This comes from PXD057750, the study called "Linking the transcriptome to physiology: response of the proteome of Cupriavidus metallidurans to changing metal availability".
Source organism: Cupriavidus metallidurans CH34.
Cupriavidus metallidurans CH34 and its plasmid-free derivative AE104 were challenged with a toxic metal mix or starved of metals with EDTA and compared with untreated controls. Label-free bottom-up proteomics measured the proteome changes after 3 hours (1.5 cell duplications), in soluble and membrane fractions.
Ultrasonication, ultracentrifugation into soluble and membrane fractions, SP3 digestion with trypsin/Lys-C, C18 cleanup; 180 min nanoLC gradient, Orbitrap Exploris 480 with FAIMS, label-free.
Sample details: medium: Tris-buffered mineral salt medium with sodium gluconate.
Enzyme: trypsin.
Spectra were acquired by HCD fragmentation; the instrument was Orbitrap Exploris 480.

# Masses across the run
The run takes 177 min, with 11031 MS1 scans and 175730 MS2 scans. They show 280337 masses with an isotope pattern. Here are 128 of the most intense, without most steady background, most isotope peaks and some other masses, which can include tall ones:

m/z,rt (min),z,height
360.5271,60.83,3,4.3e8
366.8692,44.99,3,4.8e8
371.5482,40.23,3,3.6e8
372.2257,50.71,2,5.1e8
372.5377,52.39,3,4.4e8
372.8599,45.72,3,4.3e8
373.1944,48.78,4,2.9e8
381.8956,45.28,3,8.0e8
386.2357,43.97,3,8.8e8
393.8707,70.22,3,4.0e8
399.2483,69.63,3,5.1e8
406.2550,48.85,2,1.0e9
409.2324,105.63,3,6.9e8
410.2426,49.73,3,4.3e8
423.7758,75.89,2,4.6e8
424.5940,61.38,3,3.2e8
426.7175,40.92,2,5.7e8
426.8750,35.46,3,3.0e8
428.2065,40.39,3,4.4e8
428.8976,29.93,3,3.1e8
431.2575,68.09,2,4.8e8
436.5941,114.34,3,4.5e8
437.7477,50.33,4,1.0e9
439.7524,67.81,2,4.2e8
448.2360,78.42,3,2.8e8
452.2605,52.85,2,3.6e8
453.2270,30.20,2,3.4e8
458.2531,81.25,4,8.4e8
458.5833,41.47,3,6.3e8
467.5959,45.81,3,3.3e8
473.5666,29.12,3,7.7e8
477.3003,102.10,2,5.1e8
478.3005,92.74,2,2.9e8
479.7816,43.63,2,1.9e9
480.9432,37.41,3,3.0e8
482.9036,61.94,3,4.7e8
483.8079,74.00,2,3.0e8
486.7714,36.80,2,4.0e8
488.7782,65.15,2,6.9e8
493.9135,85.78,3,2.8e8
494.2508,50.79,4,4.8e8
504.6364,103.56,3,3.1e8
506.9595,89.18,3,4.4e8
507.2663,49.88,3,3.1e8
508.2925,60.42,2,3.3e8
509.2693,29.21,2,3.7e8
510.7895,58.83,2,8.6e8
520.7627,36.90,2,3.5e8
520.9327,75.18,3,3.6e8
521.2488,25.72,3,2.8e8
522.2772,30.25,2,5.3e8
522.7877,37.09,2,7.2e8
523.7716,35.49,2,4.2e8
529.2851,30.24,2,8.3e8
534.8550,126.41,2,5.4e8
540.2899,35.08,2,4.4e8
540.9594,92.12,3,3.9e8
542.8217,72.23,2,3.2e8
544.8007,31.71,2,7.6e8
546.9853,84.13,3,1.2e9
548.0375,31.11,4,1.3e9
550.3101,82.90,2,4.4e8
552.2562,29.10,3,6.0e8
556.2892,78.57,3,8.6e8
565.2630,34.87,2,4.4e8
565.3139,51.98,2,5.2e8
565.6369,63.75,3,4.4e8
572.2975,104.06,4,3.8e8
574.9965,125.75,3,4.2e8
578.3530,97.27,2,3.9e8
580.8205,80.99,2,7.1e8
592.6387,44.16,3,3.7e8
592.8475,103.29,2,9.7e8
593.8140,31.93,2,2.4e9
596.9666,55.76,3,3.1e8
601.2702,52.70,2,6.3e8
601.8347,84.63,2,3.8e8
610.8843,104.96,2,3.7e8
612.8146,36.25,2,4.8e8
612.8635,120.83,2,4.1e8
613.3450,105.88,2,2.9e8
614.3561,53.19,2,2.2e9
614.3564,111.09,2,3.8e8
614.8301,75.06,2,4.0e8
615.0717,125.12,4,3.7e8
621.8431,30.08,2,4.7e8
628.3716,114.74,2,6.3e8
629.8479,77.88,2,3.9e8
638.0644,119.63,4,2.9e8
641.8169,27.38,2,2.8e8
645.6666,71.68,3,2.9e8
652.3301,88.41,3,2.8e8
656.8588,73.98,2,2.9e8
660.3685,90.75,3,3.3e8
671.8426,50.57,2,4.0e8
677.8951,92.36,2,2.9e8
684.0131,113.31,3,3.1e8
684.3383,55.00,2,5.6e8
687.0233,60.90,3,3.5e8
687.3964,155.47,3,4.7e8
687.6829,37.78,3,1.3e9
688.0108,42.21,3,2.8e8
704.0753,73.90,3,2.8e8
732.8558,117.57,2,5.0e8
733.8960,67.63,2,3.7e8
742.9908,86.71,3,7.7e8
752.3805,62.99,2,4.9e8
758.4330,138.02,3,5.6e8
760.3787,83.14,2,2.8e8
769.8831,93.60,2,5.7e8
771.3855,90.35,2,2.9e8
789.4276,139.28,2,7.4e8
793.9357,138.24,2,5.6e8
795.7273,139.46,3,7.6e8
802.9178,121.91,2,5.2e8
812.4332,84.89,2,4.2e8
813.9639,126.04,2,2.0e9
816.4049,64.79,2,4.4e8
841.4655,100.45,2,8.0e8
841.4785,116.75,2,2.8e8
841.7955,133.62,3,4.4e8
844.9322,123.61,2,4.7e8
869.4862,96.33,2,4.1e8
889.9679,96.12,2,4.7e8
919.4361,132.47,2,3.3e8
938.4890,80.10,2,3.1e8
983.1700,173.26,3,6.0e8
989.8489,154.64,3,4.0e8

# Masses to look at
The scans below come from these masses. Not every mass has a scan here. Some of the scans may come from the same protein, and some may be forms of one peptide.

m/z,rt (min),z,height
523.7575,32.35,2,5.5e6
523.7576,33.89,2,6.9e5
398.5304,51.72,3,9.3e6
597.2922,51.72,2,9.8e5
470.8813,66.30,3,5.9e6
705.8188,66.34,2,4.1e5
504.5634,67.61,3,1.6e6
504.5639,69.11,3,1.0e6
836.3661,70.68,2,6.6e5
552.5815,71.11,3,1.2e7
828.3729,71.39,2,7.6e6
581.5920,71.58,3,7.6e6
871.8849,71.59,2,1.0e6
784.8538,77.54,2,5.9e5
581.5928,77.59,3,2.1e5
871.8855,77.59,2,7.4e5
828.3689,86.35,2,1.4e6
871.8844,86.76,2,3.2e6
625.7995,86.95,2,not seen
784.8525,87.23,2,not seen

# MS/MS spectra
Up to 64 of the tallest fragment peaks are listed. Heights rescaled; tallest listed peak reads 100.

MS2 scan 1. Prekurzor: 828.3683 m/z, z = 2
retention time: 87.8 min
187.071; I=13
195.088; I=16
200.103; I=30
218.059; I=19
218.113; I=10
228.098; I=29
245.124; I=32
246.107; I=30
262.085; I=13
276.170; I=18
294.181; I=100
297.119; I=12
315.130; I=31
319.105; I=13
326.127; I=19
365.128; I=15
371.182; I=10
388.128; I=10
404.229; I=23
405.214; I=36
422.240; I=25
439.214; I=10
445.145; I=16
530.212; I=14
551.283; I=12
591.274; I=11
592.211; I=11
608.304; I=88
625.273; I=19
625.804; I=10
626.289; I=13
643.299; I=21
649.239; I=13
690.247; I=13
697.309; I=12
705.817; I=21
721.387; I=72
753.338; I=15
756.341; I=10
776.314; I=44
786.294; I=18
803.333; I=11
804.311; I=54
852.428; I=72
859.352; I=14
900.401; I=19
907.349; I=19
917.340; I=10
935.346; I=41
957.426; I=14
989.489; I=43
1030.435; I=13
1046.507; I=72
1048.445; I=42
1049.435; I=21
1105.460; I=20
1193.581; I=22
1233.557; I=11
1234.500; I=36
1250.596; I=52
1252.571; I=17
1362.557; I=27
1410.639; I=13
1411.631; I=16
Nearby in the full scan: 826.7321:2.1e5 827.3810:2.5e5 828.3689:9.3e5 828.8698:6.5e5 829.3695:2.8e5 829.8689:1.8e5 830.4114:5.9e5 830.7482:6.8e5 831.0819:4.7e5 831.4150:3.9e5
Explained peaks: {"294.181": "y2", "422.240": "y3", "551.283": "y4", "608.304": "y5", "721.387": "y6", "852.428": "y7", "989.489": "y8", "1046.507": "y9", "1193.581": "y10", "1250.596": "y11", "625.804": "y11++", "1410.639": "y12", "705.817": "y12++", "756.341": "y13++", "246.107": "b3", "804.311": "b8", "935.346": "b9", "1048.445": "b10", "1105.460": "b11", "1234.500": "b12", "1362.557": "b13", "276.170": "y2-H2O", "404.229": "y3-H2O", "405.214": "y3-NH3", "591.274": "y5-NH3", "697.309": "y12-NH3++", "228.098": "b3-H2O", "388.128": "b4-H2O", "445.145": "b5-H2O", "592.211": "b6-H2O", "649.239": "b7-H2O", "786.294": "b8-H2O", "917.340": "b9-H2O", "1030.435": "b10-H2O", "218.113": "a3", "776.314": "a8", "907.349": "a9", "187.071": "int. GE", "195.088": "int. GH", "218.059": "int. C[+57.0215]G", "262.085": "int. TC[+57.0215]", "297.119": "int. GEQ-H2O", "315.130": "int. GEQ", "319.105": "int. GTC[+57.0215]", "326.127": "int. GHM", "365.128": "int. C[+57.0215]GF", "439.214": "int. GHML", "1411.631": "y12 M+1"}
Possible sequences:
* SGTC[+57.0215]GFGHMLGEQFK | near certain
Protein: Extra-cytoplasmic Solute Receptor protein (bug, Q1LR19)

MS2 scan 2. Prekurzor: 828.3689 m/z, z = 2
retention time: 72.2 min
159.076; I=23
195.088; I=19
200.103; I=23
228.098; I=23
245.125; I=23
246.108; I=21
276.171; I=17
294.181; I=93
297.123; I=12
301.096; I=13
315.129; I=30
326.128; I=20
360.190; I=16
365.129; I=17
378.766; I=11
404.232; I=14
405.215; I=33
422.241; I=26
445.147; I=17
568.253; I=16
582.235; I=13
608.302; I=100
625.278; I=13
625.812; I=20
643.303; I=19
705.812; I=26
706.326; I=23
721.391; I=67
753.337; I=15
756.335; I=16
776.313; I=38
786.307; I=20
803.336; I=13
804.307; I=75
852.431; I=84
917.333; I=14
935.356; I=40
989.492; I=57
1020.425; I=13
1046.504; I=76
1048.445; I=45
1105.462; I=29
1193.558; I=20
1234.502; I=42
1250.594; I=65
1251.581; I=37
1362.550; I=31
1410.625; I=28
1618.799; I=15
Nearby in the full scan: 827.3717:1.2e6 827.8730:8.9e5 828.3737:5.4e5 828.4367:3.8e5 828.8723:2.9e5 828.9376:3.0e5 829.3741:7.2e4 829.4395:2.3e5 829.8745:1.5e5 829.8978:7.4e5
The same precursor as scan 1, but 16 min earlier. Recurring here: scan 1's y8, y9, y10, y11, y11++, y12, y12++ and y13++.
Explained peaks: {"294.181": "y2", "422.241": "y3", "608.302": "y5", "721.391": "y6", "852.431": "y7", "989.492": "y8", "1046.504": "y9", "1193.558": "y10", "1250.594": "y11", "625.812": "y11++", "1410.625": "y12", "705.812": "y12++", "756.335": "y13++", "246.108": "b3", "804.307": "b8", "935.356": "b9", "1048.445": "b10", "1105.462": "b11", "1234.502": "b12", "1362.550": "b13", "276.171": "y2-H2O", "404.232": "y3-H2O", "405.215": "y3-NH3", "228.098": "b3-H2O", "445.147": "b5-H2O", "786.307": "b8-H2O", "917.333": "b9-H2O", "776.313": "a8", "159.076": "int. GT", "195.088": "int. GH", "315.129": "int. GEQ", "326.128": "int. GHM", "365.129": "int. C[+57.0215]GF"}
Possible sequences:
* SGTC[+57.0215]GFGHMLGEQFK | near certain
Protein: Extra-cytoplasmic Solute Receptor protein (bug, Q1LR19)

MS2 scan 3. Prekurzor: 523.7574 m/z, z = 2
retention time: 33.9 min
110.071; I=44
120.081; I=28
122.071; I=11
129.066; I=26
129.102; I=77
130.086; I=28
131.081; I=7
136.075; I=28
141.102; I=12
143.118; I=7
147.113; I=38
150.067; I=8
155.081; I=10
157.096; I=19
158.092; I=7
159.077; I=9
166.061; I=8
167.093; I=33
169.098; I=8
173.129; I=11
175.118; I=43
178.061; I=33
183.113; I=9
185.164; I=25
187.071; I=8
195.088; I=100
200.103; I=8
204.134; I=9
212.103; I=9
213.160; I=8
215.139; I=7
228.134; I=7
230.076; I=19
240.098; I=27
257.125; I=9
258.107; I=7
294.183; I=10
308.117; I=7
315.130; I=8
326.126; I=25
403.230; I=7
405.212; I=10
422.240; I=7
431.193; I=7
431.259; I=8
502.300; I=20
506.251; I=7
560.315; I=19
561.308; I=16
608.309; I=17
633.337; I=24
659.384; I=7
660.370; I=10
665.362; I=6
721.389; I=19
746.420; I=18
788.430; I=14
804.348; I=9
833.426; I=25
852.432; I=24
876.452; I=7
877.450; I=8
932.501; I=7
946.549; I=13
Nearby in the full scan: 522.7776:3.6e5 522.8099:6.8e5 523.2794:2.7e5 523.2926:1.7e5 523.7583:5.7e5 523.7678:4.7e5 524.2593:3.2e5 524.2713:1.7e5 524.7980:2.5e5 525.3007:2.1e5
Relative to scan 1, the neutral mass is about 609.22 Da lighter. The peaks in common include that scan's y2, y3, y5, y6 and y7. Shifted by that mass: scan 1's b8 to 195.088 (b2 here), b9 to 326.126 (b3 here).
Explained peaks: {"147.113": "y1", "294.183": "y2", "422.240": "y3", "608.309": "y5", "721.389": "y6", "852.432": "y7", "195.088": "b2", "326.126": "b3", "129.102": "y1-H2O", "130.086": "y1-NH3", "405.212": "y3-NH3", "308.117": "b3-H2O", "167.093": "a2", "315.130": "int. GEQ", "110.071": "immonium H", "120.081": "immonium F"}
Possible sequences:
* GHMLGEQFK | near certain
Protein: Extra-cytoplasmic Solute Receptor protein (bug, Q1LR19)

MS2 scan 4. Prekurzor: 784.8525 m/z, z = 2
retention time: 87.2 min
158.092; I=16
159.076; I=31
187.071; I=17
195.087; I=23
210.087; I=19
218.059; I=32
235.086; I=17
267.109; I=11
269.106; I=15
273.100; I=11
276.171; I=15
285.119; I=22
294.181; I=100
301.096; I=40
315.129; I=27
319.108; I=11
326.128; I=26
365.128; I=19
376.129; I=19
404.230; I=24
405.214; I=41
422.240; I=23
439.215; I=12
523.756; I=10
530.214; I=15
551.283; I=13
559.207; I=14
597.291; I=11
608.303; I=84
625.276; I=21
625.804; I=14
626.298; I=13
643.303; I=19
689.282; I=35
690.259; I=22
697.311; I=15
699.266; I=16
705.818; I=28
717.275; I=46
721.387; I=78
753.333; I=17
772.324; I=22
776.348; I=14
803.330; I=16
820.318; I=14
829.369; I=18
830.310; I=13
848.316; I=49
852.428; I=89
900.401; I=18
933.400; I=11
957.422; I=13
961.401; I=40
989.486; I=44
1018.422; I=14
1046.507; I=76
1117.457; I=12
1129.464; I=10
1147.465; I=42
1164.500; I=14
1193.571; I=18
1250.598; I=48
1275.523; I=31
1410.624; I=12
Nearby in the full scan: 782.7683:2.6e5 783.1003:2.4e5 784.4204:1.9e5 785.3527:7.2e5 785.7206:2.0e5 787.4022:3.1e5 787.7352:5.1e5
Compared with scan 1, the neutral mass is about 87.03 Da lighter. Shared peaks include that scan's y7, y8, y9, y10, y11, y11++, y12 and y12++. Shifted by that mass: that scan's b3 to 159.076 (b2 here), b8 to 717.275 (b7 here), b9 to 848.316 (b8 here), b10 to 961.401 (b9 here), b11 to 1018.422 (b10 here).
Explained peaks: {"294.181": "y2", "422.240": "y3", "551.283": "y4", "608.303": "y5", "721.387": "y6", "852.428": "y7", "989.486": "y8", "1046.507": "y9", "523.756": "y9++", "1193.571": "y10", "597.291": "y10++", "1250.598": "y11", "625.804": "y11++", "1410.624": "y12", "705.818": "y12++", "159.076": "b2", "319.108": "b3", "376.129": "b4", "717.275": "b7", "848.316": "b8", "961.401": "b9", "1018.422": "b10", "1147.465": "b11", "1275.523": "b12", "276.171": "y2-H2O", "404.230": "y3-H2O", "405.214": "y3-NH3", "697.311": "y12-NH3++", "301.096": "b3-H2O", "699.266": "b7-H2O", "830.310": "b8-H2O", "1129.464": "b11-H2O", "689.282": "a7", "820.318": "a8", "933.400": "a9", "187.071": "int. GE", "195.087": "int. GH", "218.059": "int. C[+57.0215]G", "269.106": "int. HM", "315.129": "int. GEQ", "326.128": "int. GHM", "365.128": "int. C[+57.0215]GF", "439.215": "int. GHML"}
Possible sequences:
* GTC[+57.0215]GFGHMLGEQFK | near certain
Protein: Extra-cytoplasmic Solute Receptor protein (bug, Q1LR19)

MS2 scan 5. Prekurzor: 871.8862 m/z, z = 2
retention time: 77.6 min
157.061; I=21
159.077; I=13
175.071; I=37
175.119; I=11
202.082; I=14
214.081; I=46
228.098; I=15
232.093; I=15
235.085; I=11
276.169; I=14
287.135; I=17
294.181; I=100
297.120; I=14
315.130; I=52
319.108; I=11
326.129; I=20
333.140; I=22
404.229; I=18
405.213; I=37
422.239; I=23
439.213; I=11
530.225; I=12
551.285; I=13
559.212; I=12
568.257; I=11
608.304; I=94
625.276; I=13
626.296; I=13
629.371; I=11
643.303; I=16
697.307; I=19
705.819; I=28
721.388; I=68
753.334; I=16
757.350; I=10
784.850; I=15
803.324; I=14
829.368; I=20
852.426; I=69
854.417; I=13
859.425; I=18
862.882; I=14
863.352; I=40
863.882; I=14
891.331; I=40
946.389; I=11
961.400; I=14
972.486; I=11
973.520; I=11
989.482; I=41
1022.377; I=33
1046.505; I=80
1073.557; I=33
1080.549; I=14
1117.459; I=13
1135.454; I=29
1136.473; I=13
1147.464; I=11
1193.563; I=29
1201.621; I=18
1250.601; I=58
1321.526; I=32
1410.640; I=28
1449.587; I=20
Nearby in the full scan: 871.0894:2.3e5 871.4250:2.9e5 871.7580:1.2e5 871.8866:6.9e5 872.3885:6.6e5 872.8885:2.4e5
Compared with scan 2, this peptide measures about 87.03 Da heavier. The peaks in common include scan 2's y6, y7, y8, y9, y10, y11, y12 and y12++. Shifted by that mass: scan 2's b3 to 333.140 (b4 here), b8 to 891.331 (b9 here), b9 to 1022.377 (b10 here), b12 to 1321.526 (b13 here), b13 to 1449.587 (b14 here).
Explained peaks: {"294.181": "y2", "422.239": "y3", "551.285": "y4", "608.304": "y5", "721.388": "y6", "852.426": "y7", "989.482": "y8", "1046.505": "y9", "1193.563": "y10", "1250.601": "y11", "1410.640": "y12", "705.819": "y12++", "784.850": "y14++", "175.071": "b2", "232.093": "b3", "333.140": "b4", "891.331": "b9", "1022.377": "b10", "1135.454": "b11", "1321.526": "b13", "1449.587": "b14", "276.169": "y2-H2O", "404.229": "y3-H2O", "405.213": "y3-NH3", "697.307": "y12-NH3++", "157.061": "b2-H2O", "214.081": "b3-H2O", "315.130": "b4-H2O", "1117.459": "b11-H2O", "862.882": "p-H2O++", "159.077": "int. GT", "319.108": "int. GTC[+57.0215]", "326.129": "int. GHM", "439.213": "int. GHML"}
Possible sequences:
* SSGTC[+57.0215]GFGHMLGEQFK | near certain
Protein: Extra-cytoplasmic Solute Receptor protein (bug, Q1LR19)

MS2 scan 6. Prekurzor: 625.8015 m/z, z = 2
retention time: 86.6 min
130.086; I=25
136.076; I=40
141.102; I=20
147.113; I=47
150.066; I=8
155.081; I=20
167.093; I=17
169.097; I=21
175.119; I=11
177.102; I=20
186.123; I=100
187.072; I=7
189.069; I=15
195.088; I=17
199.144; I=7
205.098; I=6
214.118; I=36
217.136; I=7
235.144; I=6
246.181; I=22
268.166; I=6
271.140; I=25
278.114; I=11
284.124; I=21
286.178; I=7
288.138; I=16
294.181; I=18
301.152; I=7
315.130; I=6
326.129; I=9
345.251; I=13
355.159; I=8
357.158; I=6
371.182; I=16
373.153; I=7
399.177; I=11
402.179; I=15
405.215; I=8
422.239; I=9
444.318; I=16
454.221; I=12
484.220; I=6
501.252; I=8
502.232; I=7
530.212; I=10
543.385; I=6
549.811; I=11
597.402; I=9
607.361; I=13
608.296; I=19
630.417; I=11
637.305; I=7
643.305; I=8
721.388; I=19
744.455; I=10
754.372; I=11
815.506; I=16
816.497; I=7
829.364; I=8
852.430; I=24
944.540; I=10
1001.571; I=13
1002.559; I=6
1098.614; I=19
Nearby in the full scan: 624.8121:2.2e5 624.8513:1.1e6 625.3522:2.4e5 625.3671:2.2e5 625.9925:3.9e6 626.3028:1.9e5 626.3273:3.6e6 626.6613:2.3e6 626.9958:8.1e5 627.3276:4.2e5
Against scan 3, this peptide measures about 204.09 Da heavier. Shared peaks include that scan's y1, y2, y3, y5, y6 and y7. Moved by the same mass: scan 3's b2 to 399.177 (b4 here), b3 to 530.212 (b5 here).
Explained peaks: {"147.113": "y1", "294.181": "y2", "422.239": "y3", "608.296": "y5", "721.388": "y6", "852.430": "y7", "205.098": "b2", "399.177": "b4", "530.212": "b5", "643.305": "b6", "829.364": "b8", "130.086": "y1-NH3", "405.215": "y3-NH3", "177.102": "a2", "371.182": "a4", "315.130": "int. GEQ", "326.129": "int. GHM"}
Possible sequences:
* GFGHMLGEQFK | near certain
Protein: Extra-cytoplasmic Solute Receptor protein (bug, Q1LR19)

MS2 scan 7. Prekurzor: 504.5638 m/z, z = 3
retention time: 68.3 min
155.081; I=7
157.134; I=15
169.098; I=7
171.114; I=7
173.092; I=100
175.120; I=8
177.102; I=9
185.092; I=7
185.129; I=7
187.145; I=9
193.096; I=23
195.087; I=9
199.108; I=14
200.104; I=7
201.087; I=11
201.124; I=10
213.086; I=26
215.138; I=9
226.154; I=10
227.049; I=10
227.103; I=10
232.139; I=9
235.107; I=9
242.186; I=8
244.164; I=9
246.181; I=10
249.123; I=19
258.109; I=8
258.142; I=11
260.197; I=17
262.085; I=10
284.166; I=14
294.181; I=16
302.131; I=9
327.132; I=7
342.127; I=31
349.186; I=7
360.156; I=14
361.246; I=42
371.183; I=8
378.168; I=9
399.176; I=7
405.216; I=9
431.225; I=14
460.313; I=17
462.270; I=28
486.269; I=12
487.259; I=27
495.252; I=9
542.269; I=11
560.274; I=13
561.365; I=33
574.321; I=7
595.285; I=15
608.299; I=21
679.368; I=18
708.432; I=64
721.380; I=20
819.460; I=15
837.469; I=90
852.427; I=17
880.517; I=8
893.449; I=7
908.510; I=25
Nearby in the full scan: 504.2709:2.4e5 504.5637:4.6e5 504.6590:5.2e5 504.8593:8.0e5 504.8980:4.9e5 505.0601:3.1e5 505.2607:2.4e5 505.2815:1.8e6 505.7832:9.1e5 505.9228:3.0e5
Compared with scan 4, this peptide measures about 57.02 Da lighter. Recurring here: scan 4's y2, y5, y6 and y7. Moved by the same mass, divided by the ion's charge: that scan's b3 to 262.085 (b2 here), y9++ to 495.252 (y8++ here).
Explained peaks: {"294.181": "y2", "608.299": "y5", "721.380": "y6", "852.427": "y7", "495.252": "y8++", "262.085": "b2", "405.216": "y3-NH3"}
Possible sequences:
* TC[+57.0215]GFGHMLGEQFK | very likely
Protein: Extra-cytoplasmic Solute Receptor protein (bug, Q1LR19)

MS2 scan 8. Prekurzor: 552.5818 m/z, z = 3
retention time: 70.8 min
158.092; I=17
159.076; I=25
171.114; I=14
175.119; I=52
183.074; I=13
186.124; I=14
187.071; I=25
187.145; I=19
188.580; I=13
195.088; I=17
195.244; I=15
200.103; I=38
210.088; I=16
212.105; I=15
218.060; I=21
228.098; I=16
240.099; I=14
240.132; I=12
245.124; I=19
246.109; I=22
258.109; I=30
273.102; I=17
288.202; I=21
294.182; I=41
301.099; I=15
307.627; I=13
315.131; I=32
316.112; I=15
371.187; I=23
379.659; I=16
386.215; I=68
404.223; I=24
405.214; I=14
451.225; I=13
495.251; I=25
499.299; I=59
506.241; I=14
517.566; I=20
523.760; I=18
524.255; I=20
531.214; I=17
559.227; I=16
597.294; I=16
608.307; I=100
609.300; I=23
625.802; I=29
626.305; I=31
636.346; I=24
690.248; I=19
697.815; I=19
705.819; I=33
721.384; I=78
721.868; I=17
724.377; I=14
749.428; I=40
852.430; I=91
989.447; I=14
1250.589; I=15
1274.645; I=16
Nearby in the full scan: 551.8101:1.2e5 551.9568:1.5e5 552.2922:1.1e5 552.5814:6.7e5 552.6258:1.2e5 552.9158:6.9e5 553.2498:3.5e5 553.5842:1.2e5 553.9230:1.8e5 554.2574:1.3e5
The same neutral mass as scan 2, in a different charge state. Recurring here: that scan's b3, y2, y5, y6, y7, y11, y11++ and y12++.
Explained peaks: {"294.182": "y2", "608.307": "y5", "721.384": "y6", "852.430": "y7", "495.251": "y8++", "523.760": "y9++", "597.294": "y10++", "1250.589": "y11", "625.802": "y11++", "705.819": "y12++", "246.109": "b3", "405.214": "y3-NH3", "228.098": "b3-H2O", "315.131": "int. GEQ", "626.305": "y11++ M+1"}
Possible sequences:
* SGTC[+57.0215]GFGHMLGEQFK | near certain
Protein: Extra-cytoplasmic Solute Receptor protein (bug, Q1LR19)

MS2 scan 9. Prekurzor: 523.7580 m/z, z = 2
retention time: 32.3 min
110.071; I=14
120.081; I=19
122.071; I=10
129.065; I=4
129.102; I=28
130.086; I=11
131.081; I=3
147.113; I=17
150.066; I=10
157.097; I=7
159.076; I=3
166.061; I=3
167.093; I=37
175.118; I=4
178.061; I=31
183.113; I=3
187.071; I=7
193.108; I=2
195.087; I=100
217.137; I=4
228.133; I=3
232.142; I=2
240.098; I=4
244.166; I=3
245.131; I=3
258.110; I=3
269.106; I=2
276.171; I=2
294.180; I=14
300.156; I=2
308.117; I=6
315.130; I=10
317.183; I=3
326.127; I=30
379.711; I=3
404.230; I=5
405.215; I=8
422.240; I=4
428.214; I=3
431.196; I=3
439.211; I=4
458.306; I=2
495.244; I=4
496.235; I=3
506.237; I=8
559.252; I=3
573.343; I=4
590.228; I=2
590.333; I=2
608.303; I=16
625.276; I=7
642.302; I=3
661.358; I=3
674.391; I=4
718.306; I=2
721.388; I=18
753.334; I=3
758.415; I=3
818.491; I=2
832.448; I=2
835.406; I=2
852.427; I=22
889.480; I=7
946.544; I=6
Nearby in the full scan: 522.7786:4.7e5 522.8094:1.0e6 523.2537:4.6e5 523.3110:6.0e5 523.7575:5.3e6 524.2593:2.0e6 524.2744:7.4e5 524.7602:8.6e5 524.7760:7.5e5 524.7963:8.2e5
Same precursor as scan 3, but 2 min earlier. The peaks in common include scan 3's b2, b3, y1, y2, y3, y5, y6 and y7.
Explained peaks: {"147.113": "y1", "294.180": "y2", "422.240": "y3", "608.303": "y5", "721.388": "y6", "852.427": "y7", "495.244": "y8++", "195.087": "b2", "326.127": "b3", "439.211": "b4", "496.235": "b5", "625.276": "b6", "753.334": "b7", "129.102": "y1-H2O", "130.086": "y1-NH3", "276.171": "y2-H2O", "404.230": "y3-H2O", "405.215": "y3-NH3", "835.406": "y7-NH3", "308.117": "b3-H2O", "167.093": "a2", "159.076": "int. GE-CO", "187.071": "int. GE", "217.137": "int. ML-CO", "240.098": "int. EQ-H2O", "245.131": "int. ML", "258.110": "int. EQ", "269.106": "int. HM", "300.156": "int. LGE", "315.130": "int. GEQ", "428.214": "int. LGEQ", "431.196": "int. MLGE", "110.071": "immonium H", "120.081": "immonium F"}
Possible sequences:
* GHMLGEQFK | near certain
Protein: Extra-cytoplasmic Solute Receptor protein (bug, Q1LR19)

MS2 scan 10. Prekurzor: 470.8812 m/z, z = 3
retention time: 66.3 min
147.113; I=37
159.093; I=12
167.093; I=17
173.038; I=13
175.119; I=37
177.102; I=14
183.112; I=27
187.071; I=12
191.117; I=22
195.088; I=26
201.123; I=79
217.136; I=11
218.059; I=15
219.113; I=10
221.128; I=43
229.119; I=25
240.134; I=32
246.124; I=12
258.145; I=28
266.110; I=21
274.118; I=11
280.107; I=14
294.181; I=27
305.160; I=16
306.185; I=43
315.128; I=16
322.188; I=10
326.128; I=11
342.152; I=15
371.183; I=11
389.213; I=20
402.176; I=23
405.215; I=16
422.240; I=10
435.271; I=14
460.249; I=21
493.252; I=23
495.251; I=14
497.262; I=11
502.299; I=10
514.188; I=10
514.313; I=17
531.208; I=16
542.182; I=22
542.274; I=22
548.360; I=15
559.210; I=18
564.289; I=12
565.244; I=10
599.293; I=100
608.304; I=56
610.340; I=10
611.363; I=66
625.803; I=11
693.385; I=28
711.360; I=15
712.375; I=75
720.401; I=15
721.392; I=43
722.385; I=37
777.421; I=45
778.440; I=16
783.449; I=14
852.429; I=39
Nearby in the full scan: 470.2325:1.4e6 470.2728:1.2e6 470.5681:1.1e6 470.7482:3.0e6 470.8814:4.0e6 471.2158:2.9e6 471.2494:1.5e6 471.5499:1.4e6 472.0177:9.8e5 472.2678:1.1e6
Compared with scan 7, this peptide measures about 101.05 Da lighter. Recurring here: scan 7's y2, y5, y6, y7 and y8++.
Explained peaks: {"147.113": "y1", "294.181": "y2", "422.240": "y3", "608.304": "y5", "721.392": "y6", "852.429": "y7", "495.251": "y8++", "625.803": "y11++", "218.059": "b2", "559.210": "b5", "280.107": "b5++", "405.215": "y3-NH3", "315.128": "int. GEQ", "326.128": "int. GHM"}
Possible sequences:
* C[+57.0215]GFGHMLGEQFK | near certain
Protein: Extra-cytoplasmic Solute Receptor protein (bug, Q1LR19)

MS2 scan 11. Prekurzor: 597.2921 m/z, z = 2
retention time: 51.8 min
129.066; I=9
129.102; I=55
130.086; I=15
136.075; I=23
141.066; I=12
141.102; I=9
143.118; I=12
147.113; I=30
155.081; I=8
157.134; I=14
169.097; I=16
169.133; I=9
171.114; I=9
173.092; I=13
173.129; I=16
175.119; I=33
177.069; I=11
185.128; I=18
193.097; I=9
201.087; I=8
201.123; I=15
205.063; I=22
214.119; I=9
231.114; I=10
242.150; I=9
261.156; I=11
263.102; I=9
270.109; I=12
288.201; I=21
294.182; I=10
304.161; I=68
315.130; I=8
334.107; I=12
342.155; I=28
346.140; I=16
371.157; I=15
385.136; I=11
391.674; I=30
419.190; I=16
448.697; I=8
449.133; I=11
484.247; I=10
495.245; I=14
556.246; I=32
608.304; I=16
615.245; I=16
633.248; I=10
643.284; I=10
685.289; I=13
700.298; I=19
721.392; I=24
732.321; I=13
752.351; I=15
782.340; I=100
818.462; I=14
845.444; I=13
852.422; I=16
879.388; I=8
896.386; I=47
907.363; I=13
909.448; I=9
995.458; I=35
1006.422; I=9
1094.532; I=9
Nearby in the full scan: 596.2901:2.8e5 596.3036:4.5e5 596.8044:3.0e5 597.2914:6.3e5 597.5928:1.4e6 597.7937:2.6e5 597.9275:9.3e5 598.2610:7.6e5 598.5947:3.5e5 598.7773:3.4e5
Against scan 6, this peptide measures about 57.02 Da lighter. Shared peaks include scan 6's y1, y2, y5, y6 and y7. Moved by the same mass: that scan's b4 to 342.155 (b3 here).
Explained peaks: {"147.113": "y1", "294.182": "y2", "608.304": "y5", "721.392": "y6", "852.422": "y7", "495.245": "y8++", "342.155": "b3", "129.102": "y1-H2O", "130.086": "y1-NH3"}
Possible sequences:
* FGHMLGEQFK | very likely
Protein: Extra-cytoplasmic Solute Receptor protein (bug, Q1LR19)

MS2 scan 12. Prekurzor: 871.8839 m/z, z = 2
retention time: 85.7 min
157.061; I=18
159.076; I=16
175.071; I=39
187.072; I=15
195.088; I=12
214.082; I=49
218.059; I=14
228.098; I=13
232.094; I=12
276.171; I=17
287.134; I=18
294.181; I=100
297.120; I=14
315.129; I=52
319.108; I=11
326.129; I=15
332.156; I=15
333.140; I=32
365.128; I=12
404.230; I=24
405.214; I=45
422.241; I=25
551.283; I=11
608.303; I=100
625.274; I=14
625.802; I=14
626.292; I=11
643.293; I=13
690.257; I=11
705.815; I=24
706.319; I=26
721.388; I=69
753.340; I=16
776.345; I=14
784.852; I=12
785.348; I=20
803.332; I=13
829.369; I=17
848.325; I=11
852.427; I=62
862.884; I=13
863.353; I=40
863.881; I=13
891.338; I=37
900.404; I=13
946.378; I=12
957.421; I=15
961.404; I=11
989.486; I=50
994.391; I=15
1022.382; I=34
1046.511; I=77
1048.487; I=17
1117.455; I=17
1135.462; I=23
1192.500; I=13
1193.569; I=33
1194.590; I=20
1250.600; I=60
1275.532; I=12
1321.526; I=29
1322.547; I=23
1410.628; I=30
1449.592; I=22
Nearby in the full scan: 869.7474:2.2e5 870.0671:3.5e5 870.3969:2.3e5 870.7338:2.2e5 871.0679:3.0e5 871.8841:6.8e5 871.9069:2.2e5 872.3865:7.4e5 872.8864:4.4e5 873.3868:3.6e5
Same precursor as scan 5, but 8 min later. Recurring here: that scan's y7, y8, y9, y10, y11, y12, y12++ and y14++.
Explained peaks: {"294.181": "y2", "422.241": "y3", "551.283": "y4", "608.303": "y5", "721.388": "y6", "852.427": "y7", "989.486": "y8", "1046.511": "y9", "1193.569": "y10", "1250.600": "y11", "625.802": "y11++", "1410.628": "y12", "705.815": "y12++", "784.852": "y14++", "175.071": "b2", "232.094": "b3", "333.140": "b4", "891.338": "b9", "1022.382": "b10", "1135.462": "b11", "1192.500": "b12", "1321.526": "b13", "1449.592": "b14", "276.171": "y2-H2O", "404.230": "y3-H2O", "405.214": "y3-NH3", "776.345": "y14-NH3++", "157.061": "b2-H2O", "214.082": "b3-H2O", "315.129": "b4-H2O", "1117.455": "b11-H2O", "994.391": "a10", "862.884": "p-H2O++", "159.076": "int. GT", "187.072": "int. GE", "195.088": "int. GH", "218.059": "int. C[+57.0215]G", "319.108": "int. GTC[+57.0215]", "326.129": "int. GHM", "365.128": "int. C[+57.0215]GF", "706.319": "y12++ M+1", "785.348": "y14++ M+1"}
Possible sequences:
* SSGTC[+57.0215]GFGHMLGEQFK | near certain
Protein: Extra-cytoplasmic Solute Receptor protein (bug, Q1LR19)

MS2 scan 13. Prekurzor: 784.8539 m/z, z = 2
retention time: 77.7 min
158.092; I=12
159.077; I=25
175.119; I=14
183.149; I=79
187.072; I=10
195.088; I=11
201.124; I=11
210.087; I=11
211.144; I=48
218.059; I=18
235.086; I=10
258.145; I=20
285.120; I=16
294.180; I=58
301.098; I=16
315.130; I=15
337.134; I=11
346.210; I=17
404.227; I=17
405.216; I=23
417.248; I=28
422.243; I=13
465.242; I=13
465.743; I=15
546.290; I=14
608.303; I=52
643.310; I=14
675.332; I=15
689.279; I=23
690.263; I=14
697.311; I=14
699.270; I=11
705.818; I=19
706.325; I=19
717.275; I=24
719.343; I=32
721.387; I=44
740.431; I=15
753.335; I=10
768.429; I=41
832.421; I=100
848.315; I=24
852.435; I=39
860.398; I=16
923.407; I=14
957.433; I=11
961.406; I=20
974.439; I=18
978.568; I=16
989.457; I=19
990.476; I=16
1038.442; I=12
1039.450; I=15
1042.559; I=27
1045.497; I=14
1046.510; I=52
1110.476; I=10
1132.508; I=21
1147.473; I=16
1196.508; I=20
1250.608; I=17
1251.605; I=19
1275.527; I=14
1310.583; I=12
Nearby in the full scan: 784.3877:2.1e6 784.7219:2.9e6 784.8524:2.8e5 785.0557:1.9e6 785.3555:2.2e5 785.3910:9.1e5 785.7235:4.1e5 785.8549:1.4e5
The same precursor as scan 4, but 10 min earlier. Recurring here: that scan's y2, y3, y5, y6, y7, y9, y11 and y12++.
Explained peaks: {"294.180": "y2", "422.243": "y3", "608.303": "y5", "721.387": "y6", "852.435": "y7", "1046.510": "y9", "1250.608": "y11", "705.818": "y12++", "159.077": "b2", "717.275": "b7", "848.315": "b8", "961.406": "b9", "1147.473": "b11", "1275.527": "b12", "404.227": "y3-H2O", "405.216": "y3-NH3", "697.311": "y12-NH3++", "301.098": "b3-H2O", "699.270": "b7-H2O", "689.279": "a7", "315.130": "int. GEQ", "706.325": "y12++ M+1", "1251.605": "y11 M+1"}
Possible sequences:
* GTC[+57.0215]GFGHMLGEQFK | near certain
Protein: Extra-cytoplasmic Solute Receptor protein (bug, Q1LR19)

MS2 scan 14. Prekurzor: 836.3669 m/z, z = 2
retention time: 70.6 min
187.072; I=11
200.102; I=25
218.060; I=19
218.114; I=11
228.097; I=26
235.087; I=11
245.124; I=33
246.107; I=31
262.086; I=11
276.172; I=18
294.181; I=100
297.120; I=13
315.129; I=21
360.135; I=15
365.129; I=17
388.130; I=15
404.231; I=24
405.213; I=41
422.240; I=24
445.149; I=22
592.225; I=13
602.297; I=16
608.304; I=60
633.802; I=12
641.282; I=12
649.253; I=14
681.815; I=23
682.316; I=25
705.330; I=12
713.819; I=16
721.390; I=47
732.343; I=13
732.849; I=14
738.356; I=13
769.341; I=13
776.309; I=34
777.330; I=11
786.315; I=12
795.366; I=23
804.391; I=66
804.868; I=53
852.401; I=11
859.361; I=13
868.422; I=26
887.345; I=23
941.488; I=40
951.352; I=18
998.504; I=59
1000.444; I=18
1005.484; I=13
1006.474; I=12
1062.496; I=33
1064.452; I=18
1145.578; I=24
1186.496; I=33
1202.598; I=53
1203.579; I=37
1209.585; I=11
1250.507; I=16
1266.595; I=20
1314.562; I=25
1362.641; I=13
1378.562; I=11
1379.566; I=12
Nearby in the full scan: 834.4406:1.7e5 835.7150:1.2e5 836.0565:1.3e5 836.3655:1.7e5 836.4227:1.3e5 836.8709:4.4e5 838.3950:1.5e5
Compared with scan 8, this peptide measures about 16.00 Da heavier. The peaks in common include scan 8's b3, y2, y5 and y6. Moved by the same mass, divided by the ion's charge: that scan's y7 to 868.422, y11 to 1266.595, y11++ to 633.802, y12++ to 713.819.
Explained peaks: {"294.181": "y2", "422.240": "y3", "608.304": "y5", "721.390": "y6", "868.422": "y7", "1005.484": "y8", "1062.496": "y9", "1209.585": "y10", "1266.595": "y11", "633.802": "y11++", "713.819": "y12++", "246.107": "b3", "951.352": "b9", "1250.507": "b12", "1378.562": "b13", "276.172": "y2-H2O", "404.231": "y3-H2O", "405.213": "y3-NH3", "941.488": "y8-CH4SO", "998.504": "y9-CH4SO", "1145.578": "y10-CH4SO", "1202.598": "y11-CH4SO", "681.815": "y12-CH4SO++", "228.097": "b3-H2O", "388.130": "b4-H2O", "445.149": "b5-H2O", "592.225": "b6-H2O", "649.253": "b7-H2O", "887.345": "b9-CH4SO", "1186.496": "b12-CH4SO", "1314.562": "b13-CH4SO", "218.114": "a3", "297.120": "int. GEQ-H2O", "315.129": "int. GEQ", "365.129": "int. C[+57.0215]GF", "682.316": "y12-CH4SO++ M+1", "1379.566": "b13 M+1"}
Possible sequences:
* SGTC[+57.0215]GFGHM[+15.9949]LGEQFK | near certain
Protein: Extra-cytoplasmic Solute Receptor protein (bug, Q1LR19)

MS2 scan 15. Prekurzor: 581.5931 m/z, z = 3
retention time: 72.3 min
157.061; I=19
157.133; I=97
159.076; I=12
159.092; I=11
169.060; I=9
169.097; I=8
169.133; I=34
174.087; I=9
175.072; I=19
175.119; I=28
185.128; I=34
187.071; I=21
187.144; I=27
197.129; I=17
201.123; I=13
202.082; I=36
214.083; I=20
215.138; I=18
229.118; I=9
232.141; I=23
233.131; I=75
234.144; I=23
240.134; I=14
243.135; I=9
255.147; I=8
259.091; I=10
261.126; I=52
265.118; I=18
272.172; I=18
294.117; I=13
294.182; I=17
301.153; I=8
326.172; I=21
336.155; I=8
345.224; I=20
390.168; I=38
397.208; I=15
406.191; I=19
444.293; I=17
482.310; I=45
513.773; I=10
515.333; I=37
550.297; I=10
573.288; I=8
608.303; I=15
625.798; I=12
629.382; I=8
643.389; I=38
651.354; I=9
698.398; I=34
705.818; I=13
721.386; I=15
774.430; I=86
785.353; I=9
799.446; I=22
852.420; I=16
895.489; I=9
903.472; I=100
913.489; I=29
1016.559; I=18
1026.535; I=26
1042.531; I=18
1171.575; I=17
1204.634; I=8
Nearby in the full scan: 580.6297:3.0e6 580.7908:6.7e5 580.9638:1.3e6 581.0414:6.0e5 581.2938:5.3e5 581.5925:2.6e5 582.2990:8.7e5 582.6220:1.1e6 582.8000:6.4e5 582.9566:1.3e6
The same neutral mass as scan 5, at another charge, but 5 min earlier. The peaks in common include that scan's b2, y2, y5, y6, y7 and y12++.
Explained peaks: {"294.182": "y2", "608.303": "y5", "721.386": "y6", "852.420": "y7", "625.798": "y11++", "705.818": "y12++", "175.072": "b2", "157.061": "b2-H2O", "214.083": "b3-H2O"}
Possible sequences:
* SSGTC[+57.0215]GFGHMLGEQFK | very likely
Protein: Extra-cytoplasmic Solute Receptor protein (bug, Q1LR19)

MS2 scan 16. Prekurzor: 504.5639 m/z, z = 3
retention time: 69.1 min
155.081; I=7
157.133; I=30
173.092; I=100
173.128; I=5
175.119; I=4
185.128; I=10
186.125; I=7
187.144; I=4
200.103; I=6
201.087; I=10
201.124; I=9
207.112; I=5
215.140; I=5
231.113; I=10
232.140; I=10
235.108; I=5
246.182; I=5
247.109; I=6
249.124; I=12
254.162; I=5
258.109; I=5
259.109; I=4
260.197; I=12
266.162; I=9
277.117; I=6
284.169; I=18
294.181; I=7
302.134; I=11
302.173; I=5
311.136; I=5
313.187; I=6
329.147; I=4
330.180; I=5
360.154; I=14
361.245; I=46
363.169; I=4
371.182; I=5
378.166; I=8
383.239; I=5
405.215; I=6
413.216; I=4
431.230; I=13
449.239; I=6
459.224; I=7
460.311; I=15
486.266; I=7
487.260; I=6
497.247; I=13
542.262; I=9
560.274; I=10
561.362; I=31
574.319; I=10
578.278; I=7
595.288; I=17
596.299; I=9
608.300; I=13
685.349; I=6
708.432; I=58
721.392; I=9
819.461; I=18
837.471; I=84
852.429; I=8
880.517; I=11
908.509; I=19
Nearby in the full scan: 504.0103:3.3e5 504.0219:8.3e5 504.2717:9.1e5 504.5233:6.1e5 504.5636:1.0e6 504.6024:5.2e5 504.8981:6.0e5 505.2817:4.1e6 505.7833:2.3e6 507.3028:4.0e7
The same precursor as scan 7. Shared peaks include scan 7's y2, y5, y6 and y7.
Explained peaks: {"294.181": "y2", "608.300": "y5", "721.392": "y6", "852.429": "y7", "405.215": "y3-NH3"}
Possible sequences:
* TC[+57.0215]GFGHMLGEQFK | likely
Protein: Extra-cytoplasmic Solute Receptor protein (bug, Q1LR19), if the peptide is right

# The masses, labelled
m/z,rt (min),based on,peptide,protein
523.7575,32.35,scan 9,GHMLGEQFK,bug
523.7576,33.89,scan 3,GHMLGEQFK,bug
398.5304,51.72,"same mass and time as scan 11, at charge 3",FGHMLGEQFK,bug
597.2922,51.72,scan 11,FGHMLGEQFK,bug
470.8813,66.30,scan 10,C[+57.0215]GFGHMLGEQFK,bug
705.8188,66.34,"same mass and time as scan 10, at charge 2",C[+57.0215]GFGHMLGEQFK,bug
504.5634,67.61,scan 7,TC[+57.0215]GFGHMLGEQFK,bug
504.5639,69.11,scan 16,TC[+57.0215]GFGHMLGEQFK (uncertain),"bug, if the peptide is right"
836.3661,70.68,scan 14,SGTC[+57.0215]GFGHM[+15.9949]LGEQFK,bug
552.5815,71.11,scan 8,SGTC[+57.0215]GFGHMLGEQFK,bug
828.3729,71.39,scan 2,SGTC[+57.0215]GFGHMLGEQFK,bug
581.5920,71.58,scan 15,SSGTC[+57.0215]GFGHMLGEQFK,bug
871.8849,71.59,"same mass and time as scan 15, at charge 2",SSGTC[+57.0215]GFGHMLGEQFK,bug
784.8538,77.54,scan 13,GTC[+57.0215]GFGHMLGEQFK,bug
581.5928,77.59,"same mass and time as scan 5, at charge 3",SSGTC[+57.0215]GFGHMLGEQFK,bug
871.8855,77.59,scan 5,SSGTC[+57.0215]GFGHMLGEQFK,bug
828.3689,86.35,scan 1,SGTC[+57.0215]GFGHMLGEQFK,bug
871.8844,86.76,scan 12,SSGTC[+57.0215]GFGHMLGEQFK,bug
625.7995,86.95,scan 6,GFGHMLGEQFK,bug
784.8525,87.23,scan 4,GTC[+57.0215]GFGHMLGEQFK,bug

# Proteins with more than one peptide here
- Scans 1, 2, 3, 4, 5, 6, 7, 8, 9, 10, 11, 12, 13, 14 and 15: 8 peptides of Extra-cytoplasmic Solute Receptor protein (bug, Q1LR19). These scans cover residues 159-174 of its 326 residues. Scan 16 may belong here too.